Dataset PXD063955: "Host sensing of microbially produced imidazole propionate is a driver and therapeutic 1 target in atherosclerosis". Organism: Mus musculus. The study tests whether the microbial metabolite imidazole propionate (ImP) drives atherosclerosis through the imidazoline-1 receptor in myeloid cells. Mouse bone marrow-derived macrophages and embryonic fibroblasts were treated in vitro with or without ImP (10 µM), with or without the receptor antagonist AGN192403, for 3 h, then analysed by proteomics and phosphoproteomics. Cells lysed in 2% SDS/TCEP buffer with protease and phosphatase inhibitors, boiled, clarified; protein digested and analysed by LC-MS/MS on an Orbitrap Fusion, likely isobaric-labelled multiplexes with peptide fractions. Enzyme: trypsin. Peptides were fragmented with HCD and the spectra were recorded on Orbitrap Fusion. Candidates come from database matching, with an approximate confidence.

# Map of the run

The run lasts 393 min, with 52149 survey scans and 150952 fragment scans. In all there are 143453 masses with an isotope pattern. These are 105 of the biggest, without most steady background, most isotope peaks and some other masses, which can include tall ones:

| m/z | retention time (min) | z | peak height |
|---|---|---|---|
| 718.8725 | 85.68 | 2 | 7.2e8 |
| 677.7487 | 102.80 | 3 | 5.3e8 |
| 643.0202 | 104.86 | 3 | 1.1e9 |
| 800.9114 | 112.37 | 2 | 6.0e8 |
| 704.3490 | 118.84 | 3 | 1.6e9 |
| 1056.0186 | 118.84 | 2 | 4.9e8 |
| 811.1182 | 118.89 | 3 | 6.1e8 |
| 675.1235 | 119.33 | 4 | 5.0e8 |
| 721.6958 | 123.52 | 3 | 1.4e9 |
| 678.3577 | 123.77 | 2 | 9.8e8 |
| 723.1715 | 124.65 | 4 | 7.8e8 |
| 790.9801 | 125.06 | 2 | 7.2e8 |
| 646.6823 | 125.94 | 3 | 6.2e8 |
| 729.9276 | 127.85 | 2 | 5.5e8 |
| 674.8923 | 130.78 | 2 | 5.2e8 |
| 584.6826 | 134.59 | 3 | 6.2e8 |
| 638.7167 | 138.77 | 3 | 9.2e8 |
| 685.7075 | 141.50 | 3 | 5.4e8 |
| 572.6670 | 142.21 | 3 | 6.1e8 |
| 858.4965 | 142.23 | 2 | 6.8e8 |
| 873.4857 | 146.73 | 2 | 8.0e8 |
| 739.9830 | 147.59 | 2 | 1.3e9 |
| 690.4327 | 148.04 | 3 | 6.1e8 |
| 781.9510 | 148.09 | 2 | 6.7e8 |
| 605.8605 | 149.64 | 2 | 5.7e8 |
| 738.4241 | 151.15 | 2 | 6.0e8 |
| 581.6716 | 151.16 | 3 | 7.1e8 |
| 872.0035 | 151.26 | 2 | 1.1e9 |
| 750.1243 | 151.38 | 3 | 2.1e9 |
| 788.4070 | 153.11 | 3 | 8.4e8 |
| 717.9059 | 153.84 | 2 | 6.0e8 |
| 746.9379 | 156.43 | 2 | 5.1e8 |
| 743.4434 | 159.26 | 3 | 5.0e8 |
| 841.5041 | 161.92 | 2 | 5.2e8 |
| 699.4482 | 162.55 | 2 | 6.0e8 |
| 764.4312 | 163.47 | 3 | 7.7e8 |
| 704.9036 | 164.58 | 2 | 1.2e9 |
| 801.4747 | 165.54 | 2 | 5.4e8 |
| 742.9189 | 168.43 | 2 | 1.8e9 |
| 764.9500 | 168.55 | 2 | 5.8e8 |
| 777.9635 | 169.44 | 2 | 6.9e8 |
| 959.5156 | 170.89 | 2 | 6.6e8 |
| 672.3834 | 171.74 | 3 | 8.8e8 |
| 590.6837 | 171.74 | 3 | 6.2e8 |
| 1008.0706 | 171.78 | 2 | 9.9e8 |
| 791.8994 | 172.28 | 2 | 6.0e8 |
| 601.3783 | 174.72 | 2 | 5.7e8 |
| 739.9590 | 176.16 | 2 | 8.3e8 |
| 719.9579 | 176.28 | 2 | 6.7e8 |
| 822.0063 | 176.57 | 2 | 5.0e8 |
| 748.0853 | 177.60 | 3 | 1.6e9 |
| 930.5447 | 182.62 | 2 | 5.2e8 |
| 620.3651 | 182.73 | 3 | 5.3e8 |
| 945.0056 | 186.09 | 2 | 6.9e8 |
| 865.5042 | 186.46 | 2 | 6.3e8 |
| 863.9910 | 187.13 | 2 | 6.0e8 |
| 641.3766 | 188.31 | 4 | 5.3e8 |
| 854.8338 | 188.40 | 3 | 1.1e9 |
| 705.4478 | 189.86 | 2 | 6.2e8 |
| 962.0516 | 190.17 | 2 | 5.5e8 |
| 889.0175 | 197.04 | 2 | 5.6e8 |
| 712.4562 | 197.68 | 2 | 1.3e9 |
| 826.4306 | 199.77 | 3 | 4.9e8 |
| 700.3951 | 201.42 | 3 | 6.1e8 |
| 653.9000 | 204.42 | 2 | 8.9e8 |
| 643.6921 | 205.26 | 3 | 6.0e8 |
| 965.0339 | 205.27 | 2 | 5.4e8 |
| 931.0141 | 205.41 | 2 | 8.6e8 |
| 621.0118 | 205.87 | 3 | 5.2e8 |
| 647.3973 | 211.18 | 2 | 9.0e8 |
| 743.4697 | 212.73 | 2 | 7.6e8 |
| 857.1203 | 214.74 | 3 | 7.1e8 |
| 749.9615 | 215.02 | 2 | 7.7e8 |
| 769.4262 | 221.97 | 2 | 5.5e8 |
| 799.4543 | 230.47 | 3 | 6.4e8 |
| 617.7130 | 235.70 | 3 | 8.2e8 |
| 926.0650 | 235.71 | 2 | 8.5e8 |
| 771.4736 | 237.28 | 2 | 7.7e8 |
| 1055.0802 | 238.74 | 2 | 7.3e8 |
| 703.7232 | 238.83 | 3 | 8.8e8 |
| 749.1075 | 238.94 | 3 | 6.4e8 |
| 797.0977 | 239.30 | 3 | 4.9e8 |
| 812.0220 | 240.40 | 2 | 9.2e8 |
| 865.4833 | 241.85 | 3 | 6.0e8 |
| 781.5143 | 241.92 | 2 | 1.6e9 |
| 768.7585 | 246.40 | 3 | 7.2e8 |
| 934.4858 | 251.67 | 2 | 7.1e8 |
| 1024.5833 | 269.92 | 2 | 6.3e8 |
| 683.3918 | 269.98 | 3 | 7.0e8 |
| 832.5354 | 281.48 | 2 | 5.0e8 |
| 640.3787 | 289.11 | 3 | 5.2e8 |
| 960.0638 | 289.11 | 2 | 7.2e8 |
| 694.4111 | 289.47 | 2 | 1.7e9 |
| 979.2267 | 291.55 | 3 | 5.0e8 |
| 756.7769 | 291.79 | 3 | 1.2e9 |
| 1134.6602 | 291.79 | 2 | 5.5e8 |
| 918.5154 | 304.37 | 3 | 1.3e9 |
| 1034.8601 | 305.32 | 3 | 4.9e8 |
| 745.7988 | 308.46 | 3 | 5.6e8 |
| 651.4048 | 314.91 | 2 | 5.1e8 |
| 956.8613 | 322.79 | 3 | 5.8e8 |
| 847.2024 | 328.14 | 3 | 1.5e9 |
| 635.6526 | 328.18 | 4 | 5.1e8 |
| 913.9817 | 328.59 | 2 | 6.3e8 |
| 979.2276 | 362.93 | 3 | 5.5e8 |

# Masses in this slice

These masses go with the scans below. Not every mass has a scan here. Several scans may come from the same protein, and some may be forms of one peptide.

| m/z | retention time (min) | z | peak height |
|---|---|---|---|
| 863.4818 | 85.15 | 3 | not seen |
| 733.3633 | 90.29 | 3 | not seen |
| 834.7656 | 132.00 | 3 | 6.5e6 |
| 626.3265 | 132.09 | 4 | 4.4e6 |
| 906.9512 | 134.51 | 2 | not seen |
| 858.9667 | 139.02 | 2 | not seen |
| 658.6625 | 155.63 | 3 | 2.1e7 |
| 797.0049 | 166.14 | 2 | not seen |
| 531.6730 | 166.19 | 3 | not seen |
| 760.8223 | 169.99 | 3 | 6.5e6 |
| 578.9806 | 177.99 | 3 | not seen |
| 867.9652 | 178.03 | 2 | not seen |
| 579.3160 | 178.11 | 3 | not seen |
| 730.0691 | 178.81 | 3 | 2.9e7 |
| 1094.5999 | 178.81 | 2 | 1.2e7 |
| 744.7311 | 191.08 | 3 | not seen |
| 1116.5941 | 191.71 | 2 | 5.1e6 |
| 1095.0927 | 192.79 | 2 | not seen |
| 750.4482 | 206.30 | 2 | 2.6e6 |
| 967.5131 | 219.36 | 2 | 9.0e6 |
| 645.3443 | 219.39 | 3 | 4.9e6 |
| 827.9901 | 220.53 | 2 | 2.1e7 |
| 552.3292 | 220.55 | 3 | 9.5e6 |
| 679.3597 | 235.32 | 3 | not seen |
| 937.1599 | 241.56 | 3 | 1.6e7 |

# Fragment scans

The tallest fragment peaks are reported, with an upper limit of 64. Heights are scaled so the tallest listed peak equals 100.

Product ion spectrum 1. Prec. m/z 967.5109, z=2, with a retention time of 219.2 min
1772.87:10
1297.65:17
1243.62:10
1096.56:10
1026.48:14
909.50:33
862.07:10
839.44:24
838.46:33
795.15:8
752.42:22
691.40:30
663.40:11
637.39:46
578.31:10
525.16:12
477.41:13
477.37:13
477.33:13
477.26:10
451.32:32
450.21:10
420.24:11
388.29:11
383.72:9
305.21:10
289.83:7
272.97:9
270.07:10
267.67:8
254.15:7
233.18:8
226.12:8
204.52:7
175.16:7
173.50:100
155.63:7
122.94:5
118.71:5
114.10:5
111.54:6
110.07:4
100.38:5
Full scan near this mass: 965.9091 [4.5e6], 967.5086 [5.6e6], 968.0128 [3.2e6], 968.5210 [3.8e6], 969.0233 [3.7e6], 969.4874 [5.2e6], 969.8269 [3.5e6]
Candidates:
- (tmtpro)-DGTLFAWSN(deam)GEK(tmtpro), 99%
Peak labels:
- 305.21: whole tag
- 420.24: b1
- 451.32: y1
- 477.26: b2
- 578.31: b3
- 637.39: y3
- 663.40: a4
- 691.40: b4
- 752.42: y4
- 838.46: b5
- 839.44: y5
- 909.50: b6
- 1096.56: y7
- 1243.62: y8
- 1297.65: b9

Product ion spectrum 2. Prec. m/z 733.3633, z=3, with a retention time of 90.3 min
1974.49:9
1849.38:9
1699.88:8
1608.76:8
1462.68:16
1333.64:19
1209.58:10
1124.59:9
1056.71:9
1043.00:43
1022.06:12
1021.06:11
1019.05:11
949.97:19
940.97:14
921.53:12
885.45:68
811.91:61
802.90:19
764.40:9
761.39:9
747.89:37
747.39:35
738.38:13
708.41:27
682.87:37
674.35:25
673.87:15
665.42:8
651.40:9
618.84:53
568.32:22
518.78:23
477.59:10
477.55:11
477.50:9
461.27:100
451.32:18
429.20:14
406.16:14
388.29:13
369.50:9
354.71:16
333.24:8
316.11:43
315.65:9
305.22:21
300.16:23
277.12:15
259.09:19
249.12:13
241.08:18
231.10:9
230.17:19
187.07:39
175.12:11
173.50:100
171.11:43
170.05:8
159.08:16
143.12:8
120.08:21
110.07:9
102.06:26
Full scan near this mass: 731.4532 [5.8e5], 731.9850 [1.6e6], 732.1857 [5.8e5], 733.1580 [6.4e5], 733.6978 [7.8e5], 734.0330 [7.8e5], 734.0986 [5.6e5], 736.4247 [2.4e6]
Candidates:
- IGEEFEEQTVDGRPC(cam)K(tmtpro), 99%
Peak labels:
- 102.06: imm. E
- 120.08: imm. F
- 143.12: a2
- 159.08: internal GE-CO
- 171.11: b2
- 187.07: internal GE
- 231.10: internal EE-CO
- 241.08: internal EE-H2O
- 249.12: internal EF-CO
- 259.09: internal EE
- 277.12: internal EF
- 300.16: b3
- 305.22: whole tag
- 316.11: internal GEE
- 354.71: y3 2+
- 406.16: internal EEF
- 429.20: b4
- 451.32: y1
- 461.27: y5 2+
- 518.78: y6 2+
- 568.32: y7 2+
- 618.84: y8 2+
- 673.87: y9-H2O 2+
- 674.35: y9-NH3 2+
- 682.87: y9 2+
- 708.41: y3
- 738.38: y10-H2O 2+
- 747.39: y10 2+
- 747.89: y10 2+ isotope
- 802.90: y11-H2O 2+
- 811.91: y11 2+
- 885.45: y12 2+
- 921.53: y5
- 940.97: y13-H2O 2+
- 949.97: y13 2+
- 1043.00: y15 2+

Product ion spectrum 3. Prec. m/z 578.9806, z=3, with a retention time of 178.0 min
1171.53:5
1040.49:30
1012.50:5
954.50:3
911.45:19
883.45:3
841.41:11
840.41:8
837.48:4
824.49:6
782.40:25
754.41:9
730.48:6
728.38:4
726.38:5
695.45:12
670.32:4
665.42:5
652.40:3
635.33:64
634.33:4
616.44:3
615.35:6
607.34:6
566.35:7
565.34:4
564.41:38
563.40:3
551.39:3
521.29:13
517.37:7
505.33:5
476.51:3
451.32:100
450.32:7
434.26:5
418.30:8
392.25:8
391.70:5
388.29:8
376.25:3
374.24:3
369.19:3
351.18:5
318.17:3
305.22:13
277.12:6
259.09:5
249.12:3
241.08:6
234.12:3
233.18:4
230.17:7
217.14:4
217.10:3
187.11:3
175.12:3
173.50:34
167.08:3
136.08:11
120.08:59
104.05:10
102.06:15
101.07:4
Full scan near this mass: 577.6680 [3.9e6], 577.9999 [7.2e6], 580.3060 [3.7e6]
Candidates:
- (tmtpro)-SENFEEMLK(tmtpro), 99%
Peak labels:
- 102.06: imm. E
- 104.05: imm. M
- 120.08: imm. F
- 241.08: internal EE-H2O
- 249.12: internal FE-CO
- 259.09: internal EE
- 277.12: internal FE
- 305.22: whole tag
- 392.25: b1
- 451.32: y1
- 521.29: b2
- 564.41: y2
- 607.34: a3
- 635.33: b3
- 695.45: y3
- 754.41: a4
- 782.40: b4
- 824.49: y4
- 883.45: a5
- 911.45: b5
- 1012.50: a6
- 1040.49: b6
- 1171.53: b7

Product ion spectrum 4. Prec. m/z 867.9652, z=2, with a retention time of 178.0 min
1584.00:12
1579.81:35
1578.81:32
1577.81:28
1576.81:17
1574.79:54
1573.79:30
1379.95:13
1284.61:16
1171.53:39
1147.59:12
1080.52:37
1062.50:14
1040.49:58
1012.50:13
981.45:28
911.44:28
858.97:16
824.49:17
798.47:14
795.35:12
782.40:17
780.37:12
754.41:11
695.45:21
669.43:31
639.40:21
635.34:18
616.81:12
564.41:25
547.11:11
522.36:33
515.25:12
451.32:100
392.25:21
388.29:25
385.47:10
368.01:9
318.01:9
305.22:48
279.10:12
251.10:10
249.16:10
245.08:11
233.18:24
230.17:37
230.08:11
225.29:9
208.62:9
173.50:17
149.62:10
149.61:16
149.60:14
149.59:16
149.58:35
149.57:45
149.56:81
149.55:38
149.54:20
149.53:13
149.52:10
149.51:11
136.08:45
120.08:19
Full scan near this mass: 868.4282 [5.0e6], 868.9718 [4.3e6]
The same neutral mass as scan 3, at another charge and at about the same time. Recurring here: that scan's b4, b5, b6, b7, y1, y2, y3 and y4.
Candidates:
- (tmtpro)-SENFEEMLK(tmtpro), 99%
Peak labels:
- 120.08: imm. F
- 305.22: whole tag
- 392.25: b1
- 451.32: y1
- 564.41: y2
- 635.34: b3
- 695.45: y3
- 754.41: a4
- 782.40: b4
- 824.49: y4
- 858.97: p-H2O 2+
- 911.44: b5
- 1012.50: a6
- 1040.49: b6
- 1171.53: b7
- 1284.61: b8

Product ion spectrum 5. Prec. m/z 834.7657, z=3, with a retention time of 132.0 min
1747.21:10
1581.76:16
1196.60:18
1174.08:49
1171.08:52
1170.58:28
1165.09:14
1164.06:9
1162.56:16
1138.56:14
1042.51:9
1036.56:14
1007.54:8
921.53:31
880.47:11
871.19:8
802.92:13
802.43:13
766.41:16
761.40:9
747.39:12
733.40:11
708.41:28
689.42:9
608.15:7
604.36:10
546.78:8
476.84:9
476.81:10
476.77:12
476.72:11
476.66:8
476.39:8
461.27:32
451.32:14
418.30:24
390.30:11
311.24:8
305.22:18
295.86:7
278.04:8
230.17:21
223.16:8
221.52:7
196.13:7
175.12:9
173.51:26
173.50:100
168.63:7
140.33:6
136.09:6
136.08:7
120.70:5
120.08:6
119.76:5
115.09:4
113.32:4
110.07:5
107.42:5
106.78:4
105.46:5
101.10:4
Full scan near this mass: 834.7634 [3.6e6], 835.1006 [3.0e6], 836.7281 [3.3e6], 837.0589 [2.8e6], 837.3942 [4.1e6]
Compared with scan 2, this peptide measures about 304.21 Da heavier. Recurring here: that scan's y1, y3, y5, y5 2+ and y10 2+. Moved by the same mass: scan 2's b3 to 604.36, b4 to 733.40.
Candidates:
- (tmtpro)-IGEEFEEQTVDGRPC(cam)K(tmtpro), 99%
Peak labels:
- 120.08: imm. F
- 305.22: whole tag
- 390.30: a1
- 418.30: b1
- 451.32: y1
- 461.27: y5 2+
- 604.36: b3
- 708.41: y3
- 733.40: b4
- 747.39: y10 2+
- 880.47: b5
- 921.53: y5
- 1036.56: y6
- 1138.56: b7
- 1581.76: b11

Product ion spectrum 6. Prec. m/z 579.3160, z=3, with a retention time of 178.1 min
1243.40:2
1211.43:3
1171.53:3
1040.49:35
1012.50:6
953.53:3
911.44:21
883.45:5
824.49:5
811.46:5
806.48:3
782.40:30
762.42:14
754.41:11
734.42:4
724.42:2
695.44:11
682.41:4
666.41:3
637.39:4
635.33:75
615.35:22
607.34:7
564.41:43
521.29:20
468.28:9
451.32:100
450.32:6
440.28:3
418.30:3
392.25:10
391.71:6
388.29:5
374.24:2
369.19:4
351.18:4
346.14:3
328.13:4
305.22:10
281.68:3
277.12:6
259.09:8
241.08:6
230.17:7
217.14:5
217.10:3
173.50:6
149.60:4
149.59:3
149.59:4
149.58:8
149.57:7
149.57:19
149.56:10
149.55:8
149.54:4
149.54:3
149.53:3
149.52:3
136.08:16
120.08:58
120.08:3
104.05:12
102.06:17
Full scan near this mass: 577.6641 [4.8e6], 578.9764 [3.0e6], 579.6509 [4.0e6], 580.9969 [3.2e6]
Candidates:
- (tmtpro)-SENFEEMLK(tmtpro) picked at isotope +1, 99%
Peak labels:
- 102.06: imm. E
- 104.05: imm. M
- 120.08: imm. F
- 241.08: internal EE-H2O
- 259.09: internal EE
- 277.12: internal FE
- 305.22: whole tag
- 392.25: b1
- 451.32: y1
- 521.29: b2
- 564.41: y2
- 607.34: a3
- 635.33: b3
- 695.44: y3
- 754.41: a4
- 782.40: b4
- 806.48: y4-H2O
- 824.49: y4
- 883.45: a5
- 911.44: b5
- 953.53: y5
- 1012.50: a6
- 1040.49: b6
- 1171.53: b7

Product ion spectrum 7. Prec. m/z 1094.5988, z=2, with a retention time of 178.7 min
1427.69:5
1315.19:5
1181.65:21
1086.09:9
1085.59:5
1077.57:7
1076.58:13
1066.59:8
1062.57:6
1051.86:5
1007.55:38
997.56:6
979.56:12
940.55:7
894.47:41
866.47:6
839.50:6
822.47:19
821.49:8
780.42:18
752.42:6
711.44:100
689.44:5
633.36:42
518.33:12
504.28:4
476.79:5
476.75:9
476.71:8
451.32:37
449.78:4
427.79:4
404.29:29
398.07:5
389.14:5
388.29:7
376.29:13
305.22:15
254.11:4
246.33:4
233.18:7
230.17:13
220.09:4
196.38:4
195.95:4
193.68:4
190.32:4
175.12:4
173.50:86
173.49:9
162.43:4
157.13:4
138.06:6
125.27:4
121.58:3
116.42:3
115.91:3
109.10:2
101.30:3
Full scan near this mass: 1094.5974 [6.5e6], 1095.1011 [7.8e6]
Candidates:
- (tmtpro)-VNDFNLSPGTQPYK(tmtpro), 99%
Peak labels:
- 305.22: whole tag
- 376.29: a1
- 404.29: b1
- 451.32: y1
- 518.33: b2
- 633.36: b3
- 711.44: y3
- 780.42: b4
- 821.49: y4-H2O
- 822.47: y4-NH3
- 839.50: y4
- 866.47: a5
- 894.47: b5
- 940.55: y5
- 979.56: y6-H2O
- 997.56: y6
- 1007.55: b6
- 1076.58: b7-H2O
- 1077.57: b7-NH3
- 1085.59: p-H2O 2+
- 1086.09: p-NH3 2+
- 1181.65: y8

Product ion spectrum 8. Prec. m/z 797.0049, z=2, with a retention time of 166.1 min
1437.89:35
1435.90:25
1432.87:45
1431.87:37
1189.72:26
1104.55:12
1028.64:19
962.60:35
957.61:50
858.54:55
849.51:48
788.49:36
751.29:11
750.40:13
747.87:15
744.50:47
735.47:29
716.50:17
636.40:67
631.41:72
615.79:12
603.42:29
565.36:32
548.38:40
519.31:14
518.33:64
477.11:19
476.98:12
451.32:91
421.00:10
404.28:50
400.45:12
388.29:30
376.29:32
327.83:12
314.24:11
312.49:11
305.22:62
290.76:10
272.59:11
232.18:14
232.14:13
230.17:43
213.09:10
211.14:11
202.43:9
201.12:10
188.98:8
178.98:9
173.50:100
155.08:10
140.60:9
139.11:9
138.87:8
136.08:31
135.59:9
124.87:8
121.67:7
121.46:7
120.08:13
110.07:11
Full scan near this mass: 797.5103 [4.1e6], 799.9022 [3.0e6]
Candidates:
- (tmtpro)-VNIINVANK(tmtpro), 99%
Peak labels:
- 305.22: whole tag
- 376.29: a1
- 404.28: b1
- 451.32: y1
- 518.33: b2
- 565.36: y2
- 603.42: a3
- 631.41: b3
- 636.40: y3
- 716.50: a4
- 735.47: y4
- 744.50: b4
- 788.49: p-NH3 2+
- 849.51: y5
- 858.54: b5
- 957.61: b6
- 962.60: y6
- 1028.64: b7
- 1189.72: y8

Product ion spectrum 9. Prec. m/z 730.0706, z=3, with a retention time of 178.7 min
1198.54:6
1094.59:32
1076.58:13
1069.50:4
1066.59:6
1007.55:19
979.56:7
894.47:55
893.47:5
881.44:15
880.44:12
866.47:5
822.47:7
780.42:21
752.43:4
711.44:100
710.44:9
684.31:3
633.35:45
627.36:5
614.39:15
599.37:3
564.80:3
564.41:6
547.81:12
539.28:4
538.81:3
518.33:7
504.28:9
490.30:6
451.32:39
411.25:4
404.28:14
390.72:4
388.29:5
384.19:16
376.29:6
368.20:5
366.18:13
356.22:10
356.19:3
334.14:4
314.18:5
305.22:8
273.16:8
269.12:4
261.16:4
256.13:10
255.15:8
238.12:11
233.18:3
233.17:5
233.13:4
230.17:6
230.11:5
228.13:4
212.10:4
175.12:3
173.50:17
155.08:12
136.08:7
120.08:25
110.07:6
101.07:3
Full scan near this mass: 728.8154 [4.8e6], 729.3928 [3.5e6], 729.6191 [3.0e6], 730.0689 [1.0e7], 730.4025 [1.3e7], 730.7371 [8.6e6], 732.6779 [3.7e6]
The same neutral mass as scan 7, in a different charge state and at about the same time. Recurring here: that scan's b1, b2, b3, b4, b5, b6, y1 and y3.
Candidates:
- (tmtpro)-VNDFNLSPGTQPYK(tmtpro), 99%
Peak labels:
- 101.07: imm. Q
- 120.08: imm. F
- 136.08: imm. Y
- 155.08: internal PG
- 212.10: internal TQ-H2O
- 228.13: internal NL
- 230.11: internal TQ
- 238.12: internal PGT-H2O
- 256.13: internal PGT
- 305.22: whole tag
- 356.22: y3 2+
- 376.29: a1
- 384.19: internal PGTQ
- 404.28: b1
- 451.32: y1
- 518.33: b2
- 538.81: y7-H2O 2+
- 547.81: y7 2+
- 614.39: y2
- 633.35: b3
- 711.44: y3
- 752.43: a4
- 780.42: b4
- 822.47: y4-NH3
- 866.47: a5
- 894.47: b5
- 979.56: y6-H2O
- 1007.55: b6
- 1066.59: a7
- 1076.58: b7-H2O
- 1094.59: b7

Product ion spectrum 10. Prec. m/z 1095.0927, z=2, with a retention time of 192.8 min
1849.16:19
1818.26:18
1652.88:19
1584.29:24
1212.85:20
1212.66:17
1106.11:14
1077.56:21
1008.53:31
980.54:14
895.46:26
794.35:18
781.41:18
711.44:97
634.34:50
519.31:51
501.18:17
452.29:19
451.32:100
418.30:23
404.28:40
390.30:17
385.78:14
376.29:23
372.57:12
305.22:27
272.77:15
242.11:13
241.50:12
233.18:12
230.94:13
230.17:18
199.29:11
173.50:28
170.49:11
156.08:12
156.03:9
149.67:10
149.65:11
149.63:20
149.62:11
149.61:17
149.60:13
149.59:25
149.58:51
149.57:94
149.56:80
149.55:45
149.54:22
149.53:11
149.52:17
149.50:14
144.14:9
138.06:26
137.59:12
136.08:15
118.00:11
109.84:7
Relative to scan 9, the neutral mass is about 0.98 Da heavier. Shared peaks include that scan's b1, y1 and y3. Shifted by that mass: scan 9's b2 to 519.31, b3 to 634.34, b4 to 781.41, b5 to 895.46, b6 to 1008.53.
Candidates:
- (tmtpro)-VN(deam)DFNLSPGTQPYK(tmtpro), 99%
Peak labels:
- 136.08: imm. Y
- 242.11: internal SPG
- 305.22: whole tag
- 376.29: a1
- 404.28: b1
- 451.32: y1
- 519.31: b2
- 634.34: b3
- 711.44: y3
- 781.41: b4
- 895.46: b5
- 980.54: y6-NH3
- 1008.53: b6
- 1077.56: b7-H2O
- 1652.88: y12-H2O

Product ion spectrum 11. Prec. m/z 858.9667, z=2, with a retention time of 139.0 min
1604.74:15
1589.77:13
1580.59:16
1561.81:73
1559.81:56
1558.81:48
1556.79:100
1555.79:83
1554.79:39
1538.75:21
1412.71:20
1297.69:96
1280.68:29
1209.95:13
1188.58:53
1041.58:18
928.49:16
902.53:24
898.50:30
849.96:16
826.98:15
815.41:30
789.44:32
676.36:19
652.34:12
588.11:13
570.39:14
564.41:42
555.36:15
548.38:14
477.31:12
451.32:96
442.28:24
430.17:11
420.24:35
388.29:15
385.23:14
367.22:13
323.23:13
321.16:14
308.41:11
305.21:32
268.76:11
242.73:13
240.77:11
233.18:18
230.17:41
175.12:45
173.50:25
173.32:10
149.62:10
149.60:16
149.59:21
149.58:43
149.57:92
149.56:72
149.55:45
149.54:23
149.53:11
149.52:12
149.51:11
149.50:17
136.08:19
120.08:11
Candidates:
- (tmtpro)-DQQLIYSAGVYR, 99%
Peak labels:
- 136.08: imm. Y
- 175.12: y1
- 305.21: whole tag
- 321.16: y2-NH3
- 420.24: b1
- 652.34: y6
- 676.36: b3
- 789.44: b4
- 815.41: y7
- 849.96: p-H2O 2+
- 902.53: b5
- 928.49: y8
- 1041.58: y9
- 1280.68: b9
- 1297.69: y11

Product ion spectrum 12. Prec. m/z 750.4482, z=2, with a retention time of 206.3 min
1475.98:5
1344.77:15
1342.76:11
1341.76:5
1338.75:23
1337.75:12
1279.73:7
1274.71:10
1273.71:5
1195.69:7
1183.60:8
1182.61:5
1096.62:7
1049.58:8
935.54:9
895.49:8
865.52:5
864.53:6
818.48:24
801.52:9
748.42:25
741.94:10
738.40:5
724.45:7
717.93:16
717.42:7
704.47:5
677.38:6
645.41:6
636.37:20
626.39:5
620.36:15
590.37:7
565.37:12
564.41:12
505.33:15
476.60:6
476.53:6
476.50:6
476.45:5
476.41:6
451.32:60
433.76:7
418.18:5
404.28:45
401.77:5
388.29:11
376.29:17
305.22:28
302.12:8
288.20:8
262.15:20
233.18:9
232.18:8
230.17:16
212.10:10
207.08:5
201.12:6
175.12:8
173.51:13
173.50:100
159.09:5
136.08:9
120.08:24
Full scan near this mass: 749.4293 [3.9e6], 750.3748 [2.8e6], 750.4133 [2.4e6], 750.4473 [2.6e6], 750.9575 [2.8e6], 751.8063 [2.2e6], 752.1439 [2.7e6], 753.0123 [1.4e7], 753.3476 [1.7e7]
Candidates:
- (tmtpro)-VTMLWNK(tmtpro), 98%
Peak labels:
- 159.09: imm. W
- 305.22: whole tag
- 376.29: a1
- 404.28: b1
- 451.32: y1
- 505.33: b2
- 565.37: y2
- 636.37: b3
- 741.94: p-NH3 2+
- 864.53: y4
- 935.54: b5
- 1049.58: b6
- 1096.62: y6

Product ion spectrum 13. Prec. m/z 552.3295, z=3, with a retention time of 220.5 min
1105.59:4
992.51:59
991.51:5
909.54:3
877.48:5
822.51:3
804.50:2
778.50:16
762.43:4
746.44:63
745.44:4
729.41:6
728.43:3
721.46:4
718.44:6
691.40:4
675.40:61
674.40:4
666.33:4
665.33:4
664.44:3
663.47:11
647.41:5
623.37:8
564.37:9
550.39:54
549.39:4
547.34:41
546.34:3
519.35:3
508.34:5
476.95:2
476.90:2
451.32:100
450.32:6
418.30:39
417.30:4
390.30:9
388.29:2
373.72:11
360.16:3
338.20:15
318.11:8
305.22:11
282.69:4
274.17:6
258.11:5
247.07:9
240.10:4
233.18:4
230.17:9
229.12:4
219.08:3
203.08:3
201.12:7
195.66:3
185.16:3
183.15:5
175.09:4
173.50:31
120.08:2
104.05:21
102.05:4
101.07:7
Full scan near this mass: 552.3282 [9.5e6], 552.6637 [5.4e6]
Candidates:
- (tmtpro)-IEQAMDLVK(tmtpro), 99%
Peak labels:
- 101.07: imm. Q
- 102.05: imm. E
- 104.05: imm. M
- 175.09: internal AM-CO
- 201.12: internal DL-CO
- 203.08: internal AM
- 219.08: internal MD-CO
- 229.12: internal DL
- 240.10: internal EQ-H2O
- 247.07: internal MD
- 258.11: internal EQ
- 305.22: whole tag
- 318.11: internal AMD
- 360.16: internal MDL
- 390.30: a1
- 418.30: b1
- 451.32: y1
- 519.35: a2
- 547.34: b2
- 550.39: y2
- 647.41: a3
- 663.47: y3
- 675.40: b3
- 718.44: a4
- 728.43: b4-H2O
- 729.41: b4-NH3
- 746.44: b4
- 778.50: y4
- 877.48: b5
- 909.54: y5
- 992.51: b6
- 1105.59: b7

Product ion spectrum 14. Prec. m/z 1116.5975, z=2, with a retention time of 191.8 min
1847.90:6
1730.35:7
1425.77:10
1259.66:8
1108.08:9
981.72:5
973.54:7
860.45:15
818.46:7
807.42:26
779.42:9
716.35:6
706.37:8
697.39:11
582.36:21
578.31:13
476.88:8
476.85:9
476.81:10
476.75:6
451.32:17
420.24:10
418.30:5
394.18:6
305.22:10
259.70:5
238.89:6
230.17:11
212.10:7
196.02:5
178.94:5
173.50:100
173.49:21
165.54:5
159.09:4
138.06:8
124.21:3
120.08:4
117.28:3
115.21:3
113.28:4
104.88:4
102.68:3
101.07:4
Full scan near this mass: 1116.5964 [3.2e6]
Candidates:
- (tmtpro)-DGTAGTPNLQLYDMK(tmtpro), 99%
Peak labels:
- 101.07: imm. Q
- 305.22: whole tag
- 420.24: b1
- 451.32: y1
- 578.31: b3
- 582.36: y2
- 697.39: y3
- 706.37: b5
- 779.42: a6
- 807.42: b6
- 860.45: y4
- 973.54: y5
- 1108.08: p-NH3 2+
- 1259.66: b10
- 1425.77: y9

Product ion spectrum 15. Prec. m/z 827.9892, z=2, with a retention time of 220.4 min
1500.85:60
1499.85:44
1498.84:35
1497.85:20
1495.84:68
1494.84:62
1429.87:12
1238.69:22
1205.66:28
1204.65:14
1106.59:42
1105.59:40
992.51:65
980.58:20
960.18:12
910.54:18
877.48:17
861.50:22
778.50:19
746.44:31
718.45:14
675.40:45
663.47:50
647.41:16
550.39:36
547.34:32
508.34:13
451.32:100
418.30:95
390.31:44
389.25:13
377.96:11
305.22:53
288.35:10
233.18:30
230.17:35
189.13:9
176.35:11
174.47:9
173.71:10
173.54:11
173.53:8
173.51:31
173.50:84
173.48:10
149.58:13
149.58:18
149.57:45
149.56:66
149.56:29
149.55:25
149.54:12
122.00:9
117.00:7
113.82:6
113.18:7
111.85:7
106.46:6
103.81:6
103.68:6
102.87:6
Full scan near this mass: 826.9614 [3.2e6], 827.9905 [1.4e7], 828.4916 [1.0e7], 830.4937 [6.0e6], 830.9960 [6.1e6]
The same neutral mass as scan 13, at another charge and at about the same time. The peaks in common include that scan's b4, b5, b6, b7, y1, y2, y3 and y4.
Candidates:
- (tmtpro)-IEQAMDLVK(tmtpro), 99%
Peak labels:
- 305.22: whole tag
- 390.31: a1
- 418.30: b1
- 451.32: y1
- 547.34: b2
- 550.39: y2
- 647.41: a3
- 663.47: y3
- 675.40: b3
- 718.45: a4
- 746.44: b4
- 778.50: y4
- 877.48: b5
- 980.58: y6
- 992.51: b6
- 1105.59: b7
- 1106.59: b7 isotope
- 1204.65: b8

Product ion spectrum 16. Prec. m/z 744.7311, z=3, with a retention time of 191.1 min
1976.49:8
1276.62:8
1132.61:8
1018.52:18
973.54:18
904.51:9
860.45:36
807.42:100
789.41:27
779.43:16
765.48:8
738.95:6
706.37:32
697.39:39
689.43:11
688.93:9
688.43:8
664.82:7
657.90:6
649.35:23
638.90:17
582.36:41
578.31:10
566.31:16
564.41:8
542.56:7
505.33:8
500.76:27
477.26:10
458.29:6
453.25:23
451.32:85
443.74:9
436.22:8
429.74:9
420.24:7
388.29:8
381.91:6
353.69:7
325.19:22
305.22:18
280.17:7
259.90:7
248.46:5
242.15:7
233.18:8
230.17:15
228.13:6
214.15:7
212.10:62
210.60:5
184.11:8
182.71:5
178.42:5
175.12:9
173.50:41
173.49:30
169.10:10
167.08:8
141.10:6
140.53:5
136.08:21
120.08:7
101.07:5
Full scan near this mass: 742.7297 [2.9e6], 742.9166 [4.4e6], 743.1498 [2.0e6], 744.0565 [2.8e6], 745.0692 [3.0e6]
Same neutral mass as scan 14, at another charge. Recurring here: scan 14's b3, b5, b6, y1, y2, y3, y4 and y5.
Candidates:
- (tmtpro)-DGTAGTPNLQLYDMK(tmtpro), 99%
Peak labels:
- 101.07: imm. Q
- 136.08: imm. Y
- 184.11: internal PN-CO
- 212.10: internal PN
- 214.15: internal LQ-CO
- 228.13: internal NL
- 242.15: internal LQ
- 305.22: whole tag
- 325.19: internal PNL
- 420.24: b1
- 451.32: y1
- 453.25: internal PNLQ
- 477.26: b2
- 578.31: b3
- 582.36: y2
- 649.35: b4
- 697.39: y3
- 706.37: b5
- 779.43: a6
- 789.41: b6-H2O
- 807.42: b6
- 860.45: y4
- 973.54: y5
- 1018.52: b8

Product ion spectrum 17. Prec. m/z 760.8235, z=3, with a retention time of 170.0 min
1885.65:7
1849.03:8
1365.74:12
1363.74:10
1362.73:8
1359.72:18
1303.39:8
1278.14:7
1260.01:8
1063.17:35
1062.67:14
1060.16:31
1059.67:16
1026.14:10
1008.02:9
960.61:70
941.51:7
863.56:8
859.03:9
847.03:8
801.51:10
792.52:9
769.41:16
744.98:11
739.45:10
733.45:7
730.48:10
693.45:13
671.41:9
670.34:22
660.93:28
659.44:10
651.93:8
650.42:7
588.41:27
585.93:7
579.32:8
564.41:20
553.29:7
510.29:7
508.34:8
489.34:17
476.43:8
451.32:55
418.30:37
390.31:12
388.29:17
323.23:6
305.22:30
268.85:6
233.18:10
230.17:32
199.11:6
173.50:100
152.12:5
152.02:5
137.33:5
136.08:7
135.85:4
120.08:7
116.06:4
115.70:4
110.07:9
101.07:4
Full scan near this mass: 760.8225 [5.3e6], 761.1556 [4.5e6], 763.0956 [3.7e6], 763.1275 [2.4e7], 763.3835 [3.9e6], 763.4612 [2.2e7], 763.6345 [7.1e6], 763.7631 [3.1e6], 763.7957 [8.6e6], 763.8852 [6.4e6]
Candidates:
- (tmtpro)-IAVAAASK(tmtpro)PAVEIK(tmtpro), 99%
Peak labels:
- 305.22: whole tag
- 390.31: a1
- 418.30: b1
- 451.32: y1
- 489.34: b2
- 510.29: internal PAVEI
- 564.41: y2
- 588.41: b3
- 651.93: b8-H2O 2+
- 659.44: b4
- 660.93: b8 2+
- 693.45: y3
- 730.48: b5
- 744.98: b10 2+
- 792.52: y4
- 801.51: b6
- 847.03: y11 2+
- 859.03: b12 2+
- 863.56: y5
- 960.61: y6

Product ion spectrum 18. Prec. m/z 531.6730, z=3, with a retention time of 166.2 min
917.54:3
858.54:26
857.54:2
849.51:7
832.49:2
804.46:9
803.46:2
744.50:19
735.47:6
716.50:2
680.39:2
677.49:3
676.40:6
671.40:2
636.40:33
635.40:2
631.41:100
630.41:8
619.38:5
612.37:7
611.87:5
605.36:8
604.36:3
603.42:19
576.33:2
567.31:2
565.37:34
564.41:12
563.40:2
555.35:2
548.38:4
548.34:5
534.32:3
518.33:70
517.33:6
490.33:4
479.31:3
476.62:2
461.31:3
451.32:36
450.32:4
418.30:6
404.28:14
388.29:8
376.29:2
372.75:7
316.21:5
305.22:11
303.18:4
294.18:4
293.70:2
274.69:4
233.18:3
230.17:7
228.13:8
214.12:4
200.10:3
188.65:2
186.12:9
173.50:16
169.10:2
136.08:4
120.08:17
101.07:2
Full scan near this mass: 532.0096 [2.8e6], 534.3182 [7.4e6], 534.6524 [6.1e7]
Same neutral mass as scan 8, in a different charge state and at about the same time. Recurring here: scan 8's b3, b4, b5, y1, y2, y3, y4 and y5.
Candidates:
- (tmtpro)-VNIINVANK(tmtpro), 99%
Peak labels:
- 186.12: internal NV-CO
- 214.12: internal NV
- 228.13: internal NI
- 305.22: whole tag
- 376.29: a1
- 404.28: b1
- 451.32: y1
- 490.33: a2
- 518.33: b2
- 548.34: y2-NH3
- 565.37: y2
- 603.42: a3
- 619.38: y3-NH3
- 631.41: b3
- 636.40: y3
- 716.50: a4
- 735.47: y4
- 744.50: b4
- 832.49: y5-NH3
- 849.51: y5
- 858.54: b5
Likely co-fragmented peptide: (tmtpro)-QTAAQLILK(tmtpro), 3+, precursor 532.01. Ions: b2 534.32, y2 564.41, b3 605.36, b4 676.40, y3 677.49, b5 804.46, b6 917.54

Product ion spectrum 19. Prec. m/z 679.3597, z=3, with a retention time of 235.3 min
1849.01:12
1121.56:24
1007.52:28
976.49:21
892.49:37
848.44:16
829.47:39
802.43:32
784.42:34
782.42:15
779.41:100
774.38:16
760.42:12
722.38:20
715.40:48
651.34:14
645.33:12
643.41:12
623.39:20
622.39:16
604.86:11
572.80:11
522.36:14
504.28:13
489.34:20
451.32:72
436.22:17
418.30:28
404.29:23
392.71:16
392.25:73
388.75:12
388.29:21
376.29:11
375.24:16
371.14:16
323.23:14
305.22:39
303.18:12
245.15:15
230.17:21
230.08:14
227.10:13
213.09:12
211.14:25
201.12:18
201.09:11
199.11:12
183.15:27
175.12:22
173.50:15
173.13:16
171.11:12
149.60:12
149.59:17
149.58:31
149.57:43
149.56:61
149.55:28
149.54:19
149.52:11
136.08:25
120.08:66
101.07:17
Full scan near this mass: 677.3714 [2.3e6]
Candidates:
- (tmtpro)-SPPESLNDLGAFESLR, 99%
Peak labels:
- 120.08: imm. F
- 175.12: y1
- 305.22: whole tag
- 375.24: y3
- 392.25: b1
- 504.28: y4
- 651.34: y5
- 715.40: b4
- 722.38: y6
- 779.41: y7
- 784.42: b5-H2O
- 802.43: b5
- 892.49: y8
- 1007.52: y9
- 1121.56: y10

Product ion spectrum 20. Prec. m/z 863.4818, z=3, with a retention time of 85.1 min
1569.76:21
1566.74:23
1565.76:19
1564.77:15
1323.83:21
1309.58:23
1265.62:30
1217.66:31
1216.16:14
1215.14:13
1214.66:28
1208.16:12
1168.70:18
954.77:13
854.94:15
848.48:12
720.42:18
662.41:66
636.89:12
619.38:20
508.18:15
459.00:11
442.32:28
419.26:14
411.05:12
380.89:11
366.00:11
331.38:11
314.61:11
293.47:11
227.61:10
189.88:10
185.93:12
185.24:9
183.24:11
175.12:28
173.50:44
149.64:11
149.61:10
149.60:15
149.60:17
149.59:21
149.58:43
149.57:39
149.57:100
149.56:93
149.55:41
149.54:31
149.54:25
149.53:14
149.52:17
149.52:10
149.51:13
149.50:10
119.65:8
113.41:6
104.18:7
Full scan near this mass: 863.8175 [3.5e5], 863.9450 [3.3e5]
Candidates:
- (tmtpro)-NTVTQSASGDPEVDK(tmtpro)K(tmtpro), 60%
Peak labels:
- 419.26: b1
- 442.32: y2 2+
- 619.38: b3
- 662.41: y6 2+
- 720.42: b4
- 848.48: b5
- 1265.62: b10
- 1323.83: y6

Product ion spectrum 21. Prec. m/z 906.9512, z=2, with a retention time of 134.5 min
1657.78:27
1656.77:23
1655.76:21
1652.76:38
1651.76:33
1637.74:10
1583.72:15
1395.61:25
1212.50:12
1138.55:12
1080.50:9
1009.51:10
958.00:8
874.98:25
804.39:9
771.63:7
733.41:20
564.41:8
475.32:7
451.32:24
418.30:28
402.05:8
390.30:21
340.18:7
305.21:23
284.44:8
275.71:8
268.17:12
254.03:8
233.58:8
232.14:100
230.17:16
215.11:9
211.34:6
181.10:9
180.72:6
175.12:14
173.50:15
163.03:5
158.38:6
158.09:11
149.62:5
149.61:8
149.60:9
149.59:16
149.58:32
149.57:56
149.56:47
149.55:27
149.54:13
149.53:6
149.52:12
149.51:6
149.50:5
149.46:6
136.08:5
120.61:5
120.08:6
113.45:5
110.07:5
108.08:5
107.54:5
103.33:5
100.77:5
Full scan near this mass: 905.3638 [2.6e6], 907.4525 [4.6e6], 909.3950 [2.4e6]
Relative to scan 5, the neutral mass is about 689.39 Da lighter. Recurring here: scan 5's b1 and b4. Moved by the same mass: scan 5's y5 to 232.14 (y2 here).
Candidates:
- (tmtpro)-IGEEFEEQTVDGR, 99%
Peak labels:
- 120.08: imm. F
- 158.09: y1-NH3
- 175.12: y1
- 215.11: y2-NH3
- 232.14: y2
- 305.21: whole tag
- 390.30: a1
- 418.30: b1
- 475.32: b2
- 733.41: b4
- 804.39: y7
- 1009.51: b6
- 1080.50: y9
- 1395.61: y12

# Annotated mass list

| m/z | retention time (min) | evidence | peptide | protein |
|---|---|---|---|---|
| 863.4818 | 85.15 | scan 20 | (tmtpro)-NTVTQSASGDPEVDK(tmtpro)K(tmtpro) (uncertain) | Eif2a, if the peptide is right |
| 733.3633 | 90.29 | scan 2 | IGEEFEEQTVDGRPC(cam)K(tmtpro) | Crabp2 |
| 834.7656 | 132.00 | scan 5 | (tmtpro)-IGEEFEEQTVDGRPC(cam)K(tmtpro) | Crabp2 |
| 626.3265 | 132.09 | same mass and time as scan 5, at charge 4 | (tmtpro)-IGEEFEEQTVDGRPC(cam)K(tmtpro) | Crabp2 |
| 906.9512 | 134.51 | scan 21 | (tmtpro)-IGEEFEEQTVDGR | Crabp2 |
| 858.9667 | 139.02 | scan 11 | (tmtpro)-DQQLIYSAGVYR | Anapc2 |
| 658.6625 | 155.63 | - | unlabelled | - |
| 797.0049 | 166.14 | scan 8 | (tmtpro)-VNIINVANK(tmtpro) | Eif2a |
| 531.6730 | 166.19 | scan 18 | (tmtpro)-VNIINVANK(tmtpro) | Eif2a |
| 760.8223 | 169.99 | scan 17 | (tmtpro)-IAVAAASK(tmtpro)PAVEIK(tmtpro) | Crabp2 |
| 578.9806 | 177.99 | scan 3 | (tmtpro)-SENFEEMLK(tmtpro) | Crabp2 |
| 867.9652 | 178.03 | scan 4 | (tmtpro)-SENFEEMLK(tmtpro) | Crabp2 |
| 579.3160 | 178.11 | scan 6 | (tmtpro)-SENFEEMLK(tmtpro) picked at isotope +1 | Crabp2 |
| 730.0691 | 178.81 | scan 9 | (tmtpro)-VNDFNLSPGTQPYK(tmtpro) | Eif2a |
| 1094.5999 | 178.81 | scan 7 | (tmtpro)-VNDFNLSPGTQPYK(tmtpro) | Eif2a |
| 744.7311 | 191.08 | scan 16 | (tmtpro)-DGTAGTPNLQLYDMK(tmtpro) | Eif2a |
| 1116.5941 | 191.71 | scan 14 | (tmtpro)-DGTAGTPNLQLYDMK(tmtpro) | Eif2a |
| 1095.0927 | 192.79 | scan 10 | (tmtpro)-VN(deam)DFNLSPGTQPYK(tmtpro) | Eif2a |
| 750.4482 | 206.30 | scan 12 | (tmtpro)-VTMLWNK(tmtpro) | Eif2a |
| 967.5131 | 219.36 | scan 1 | (tmtpro)-DGTLFAWSN(deam)GEK(tmtpro) | Eif2a |
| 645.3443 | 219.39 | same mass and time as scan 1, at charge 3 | (tmtpro)-DGTLFAWSN(deam)GEK(tmtpro) | Eif2a |
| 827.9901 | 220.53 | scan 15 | (tmtpro)-IEQAMDLVK(tmtpro) | Tsc22d4 (or a close relative) |
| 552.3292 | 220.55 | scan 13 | (tmtpro)-IEQAMDLVK(tmtpro) | Tsc22d4 (or a close relative) |
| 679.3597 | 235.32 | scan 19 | (tmtpro)-SPPESLNDLGAFESLR | Vps50 |
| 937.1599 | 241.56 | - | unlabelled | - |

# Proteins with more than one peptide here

- Scans 1, 7, 8, 9, 10, 12, 14, 16 and 18: 5 peptides of Eukaryotic translation initiation factor 2A (Eif2a, Q8BJW6). These scans cover residues 47-67, 101-115, 170-183 and 224-230 of its 581 residues. Scan 20 may belong here too.
- Scans 2, 3, 4, 5, 6, 17 and 21: 4 peptides of Cellular retinoic acid-binding protein 2 (Crabp2, P22935). These scans cover residues 13-21, 32-45 and 68-83 of its 138 residues.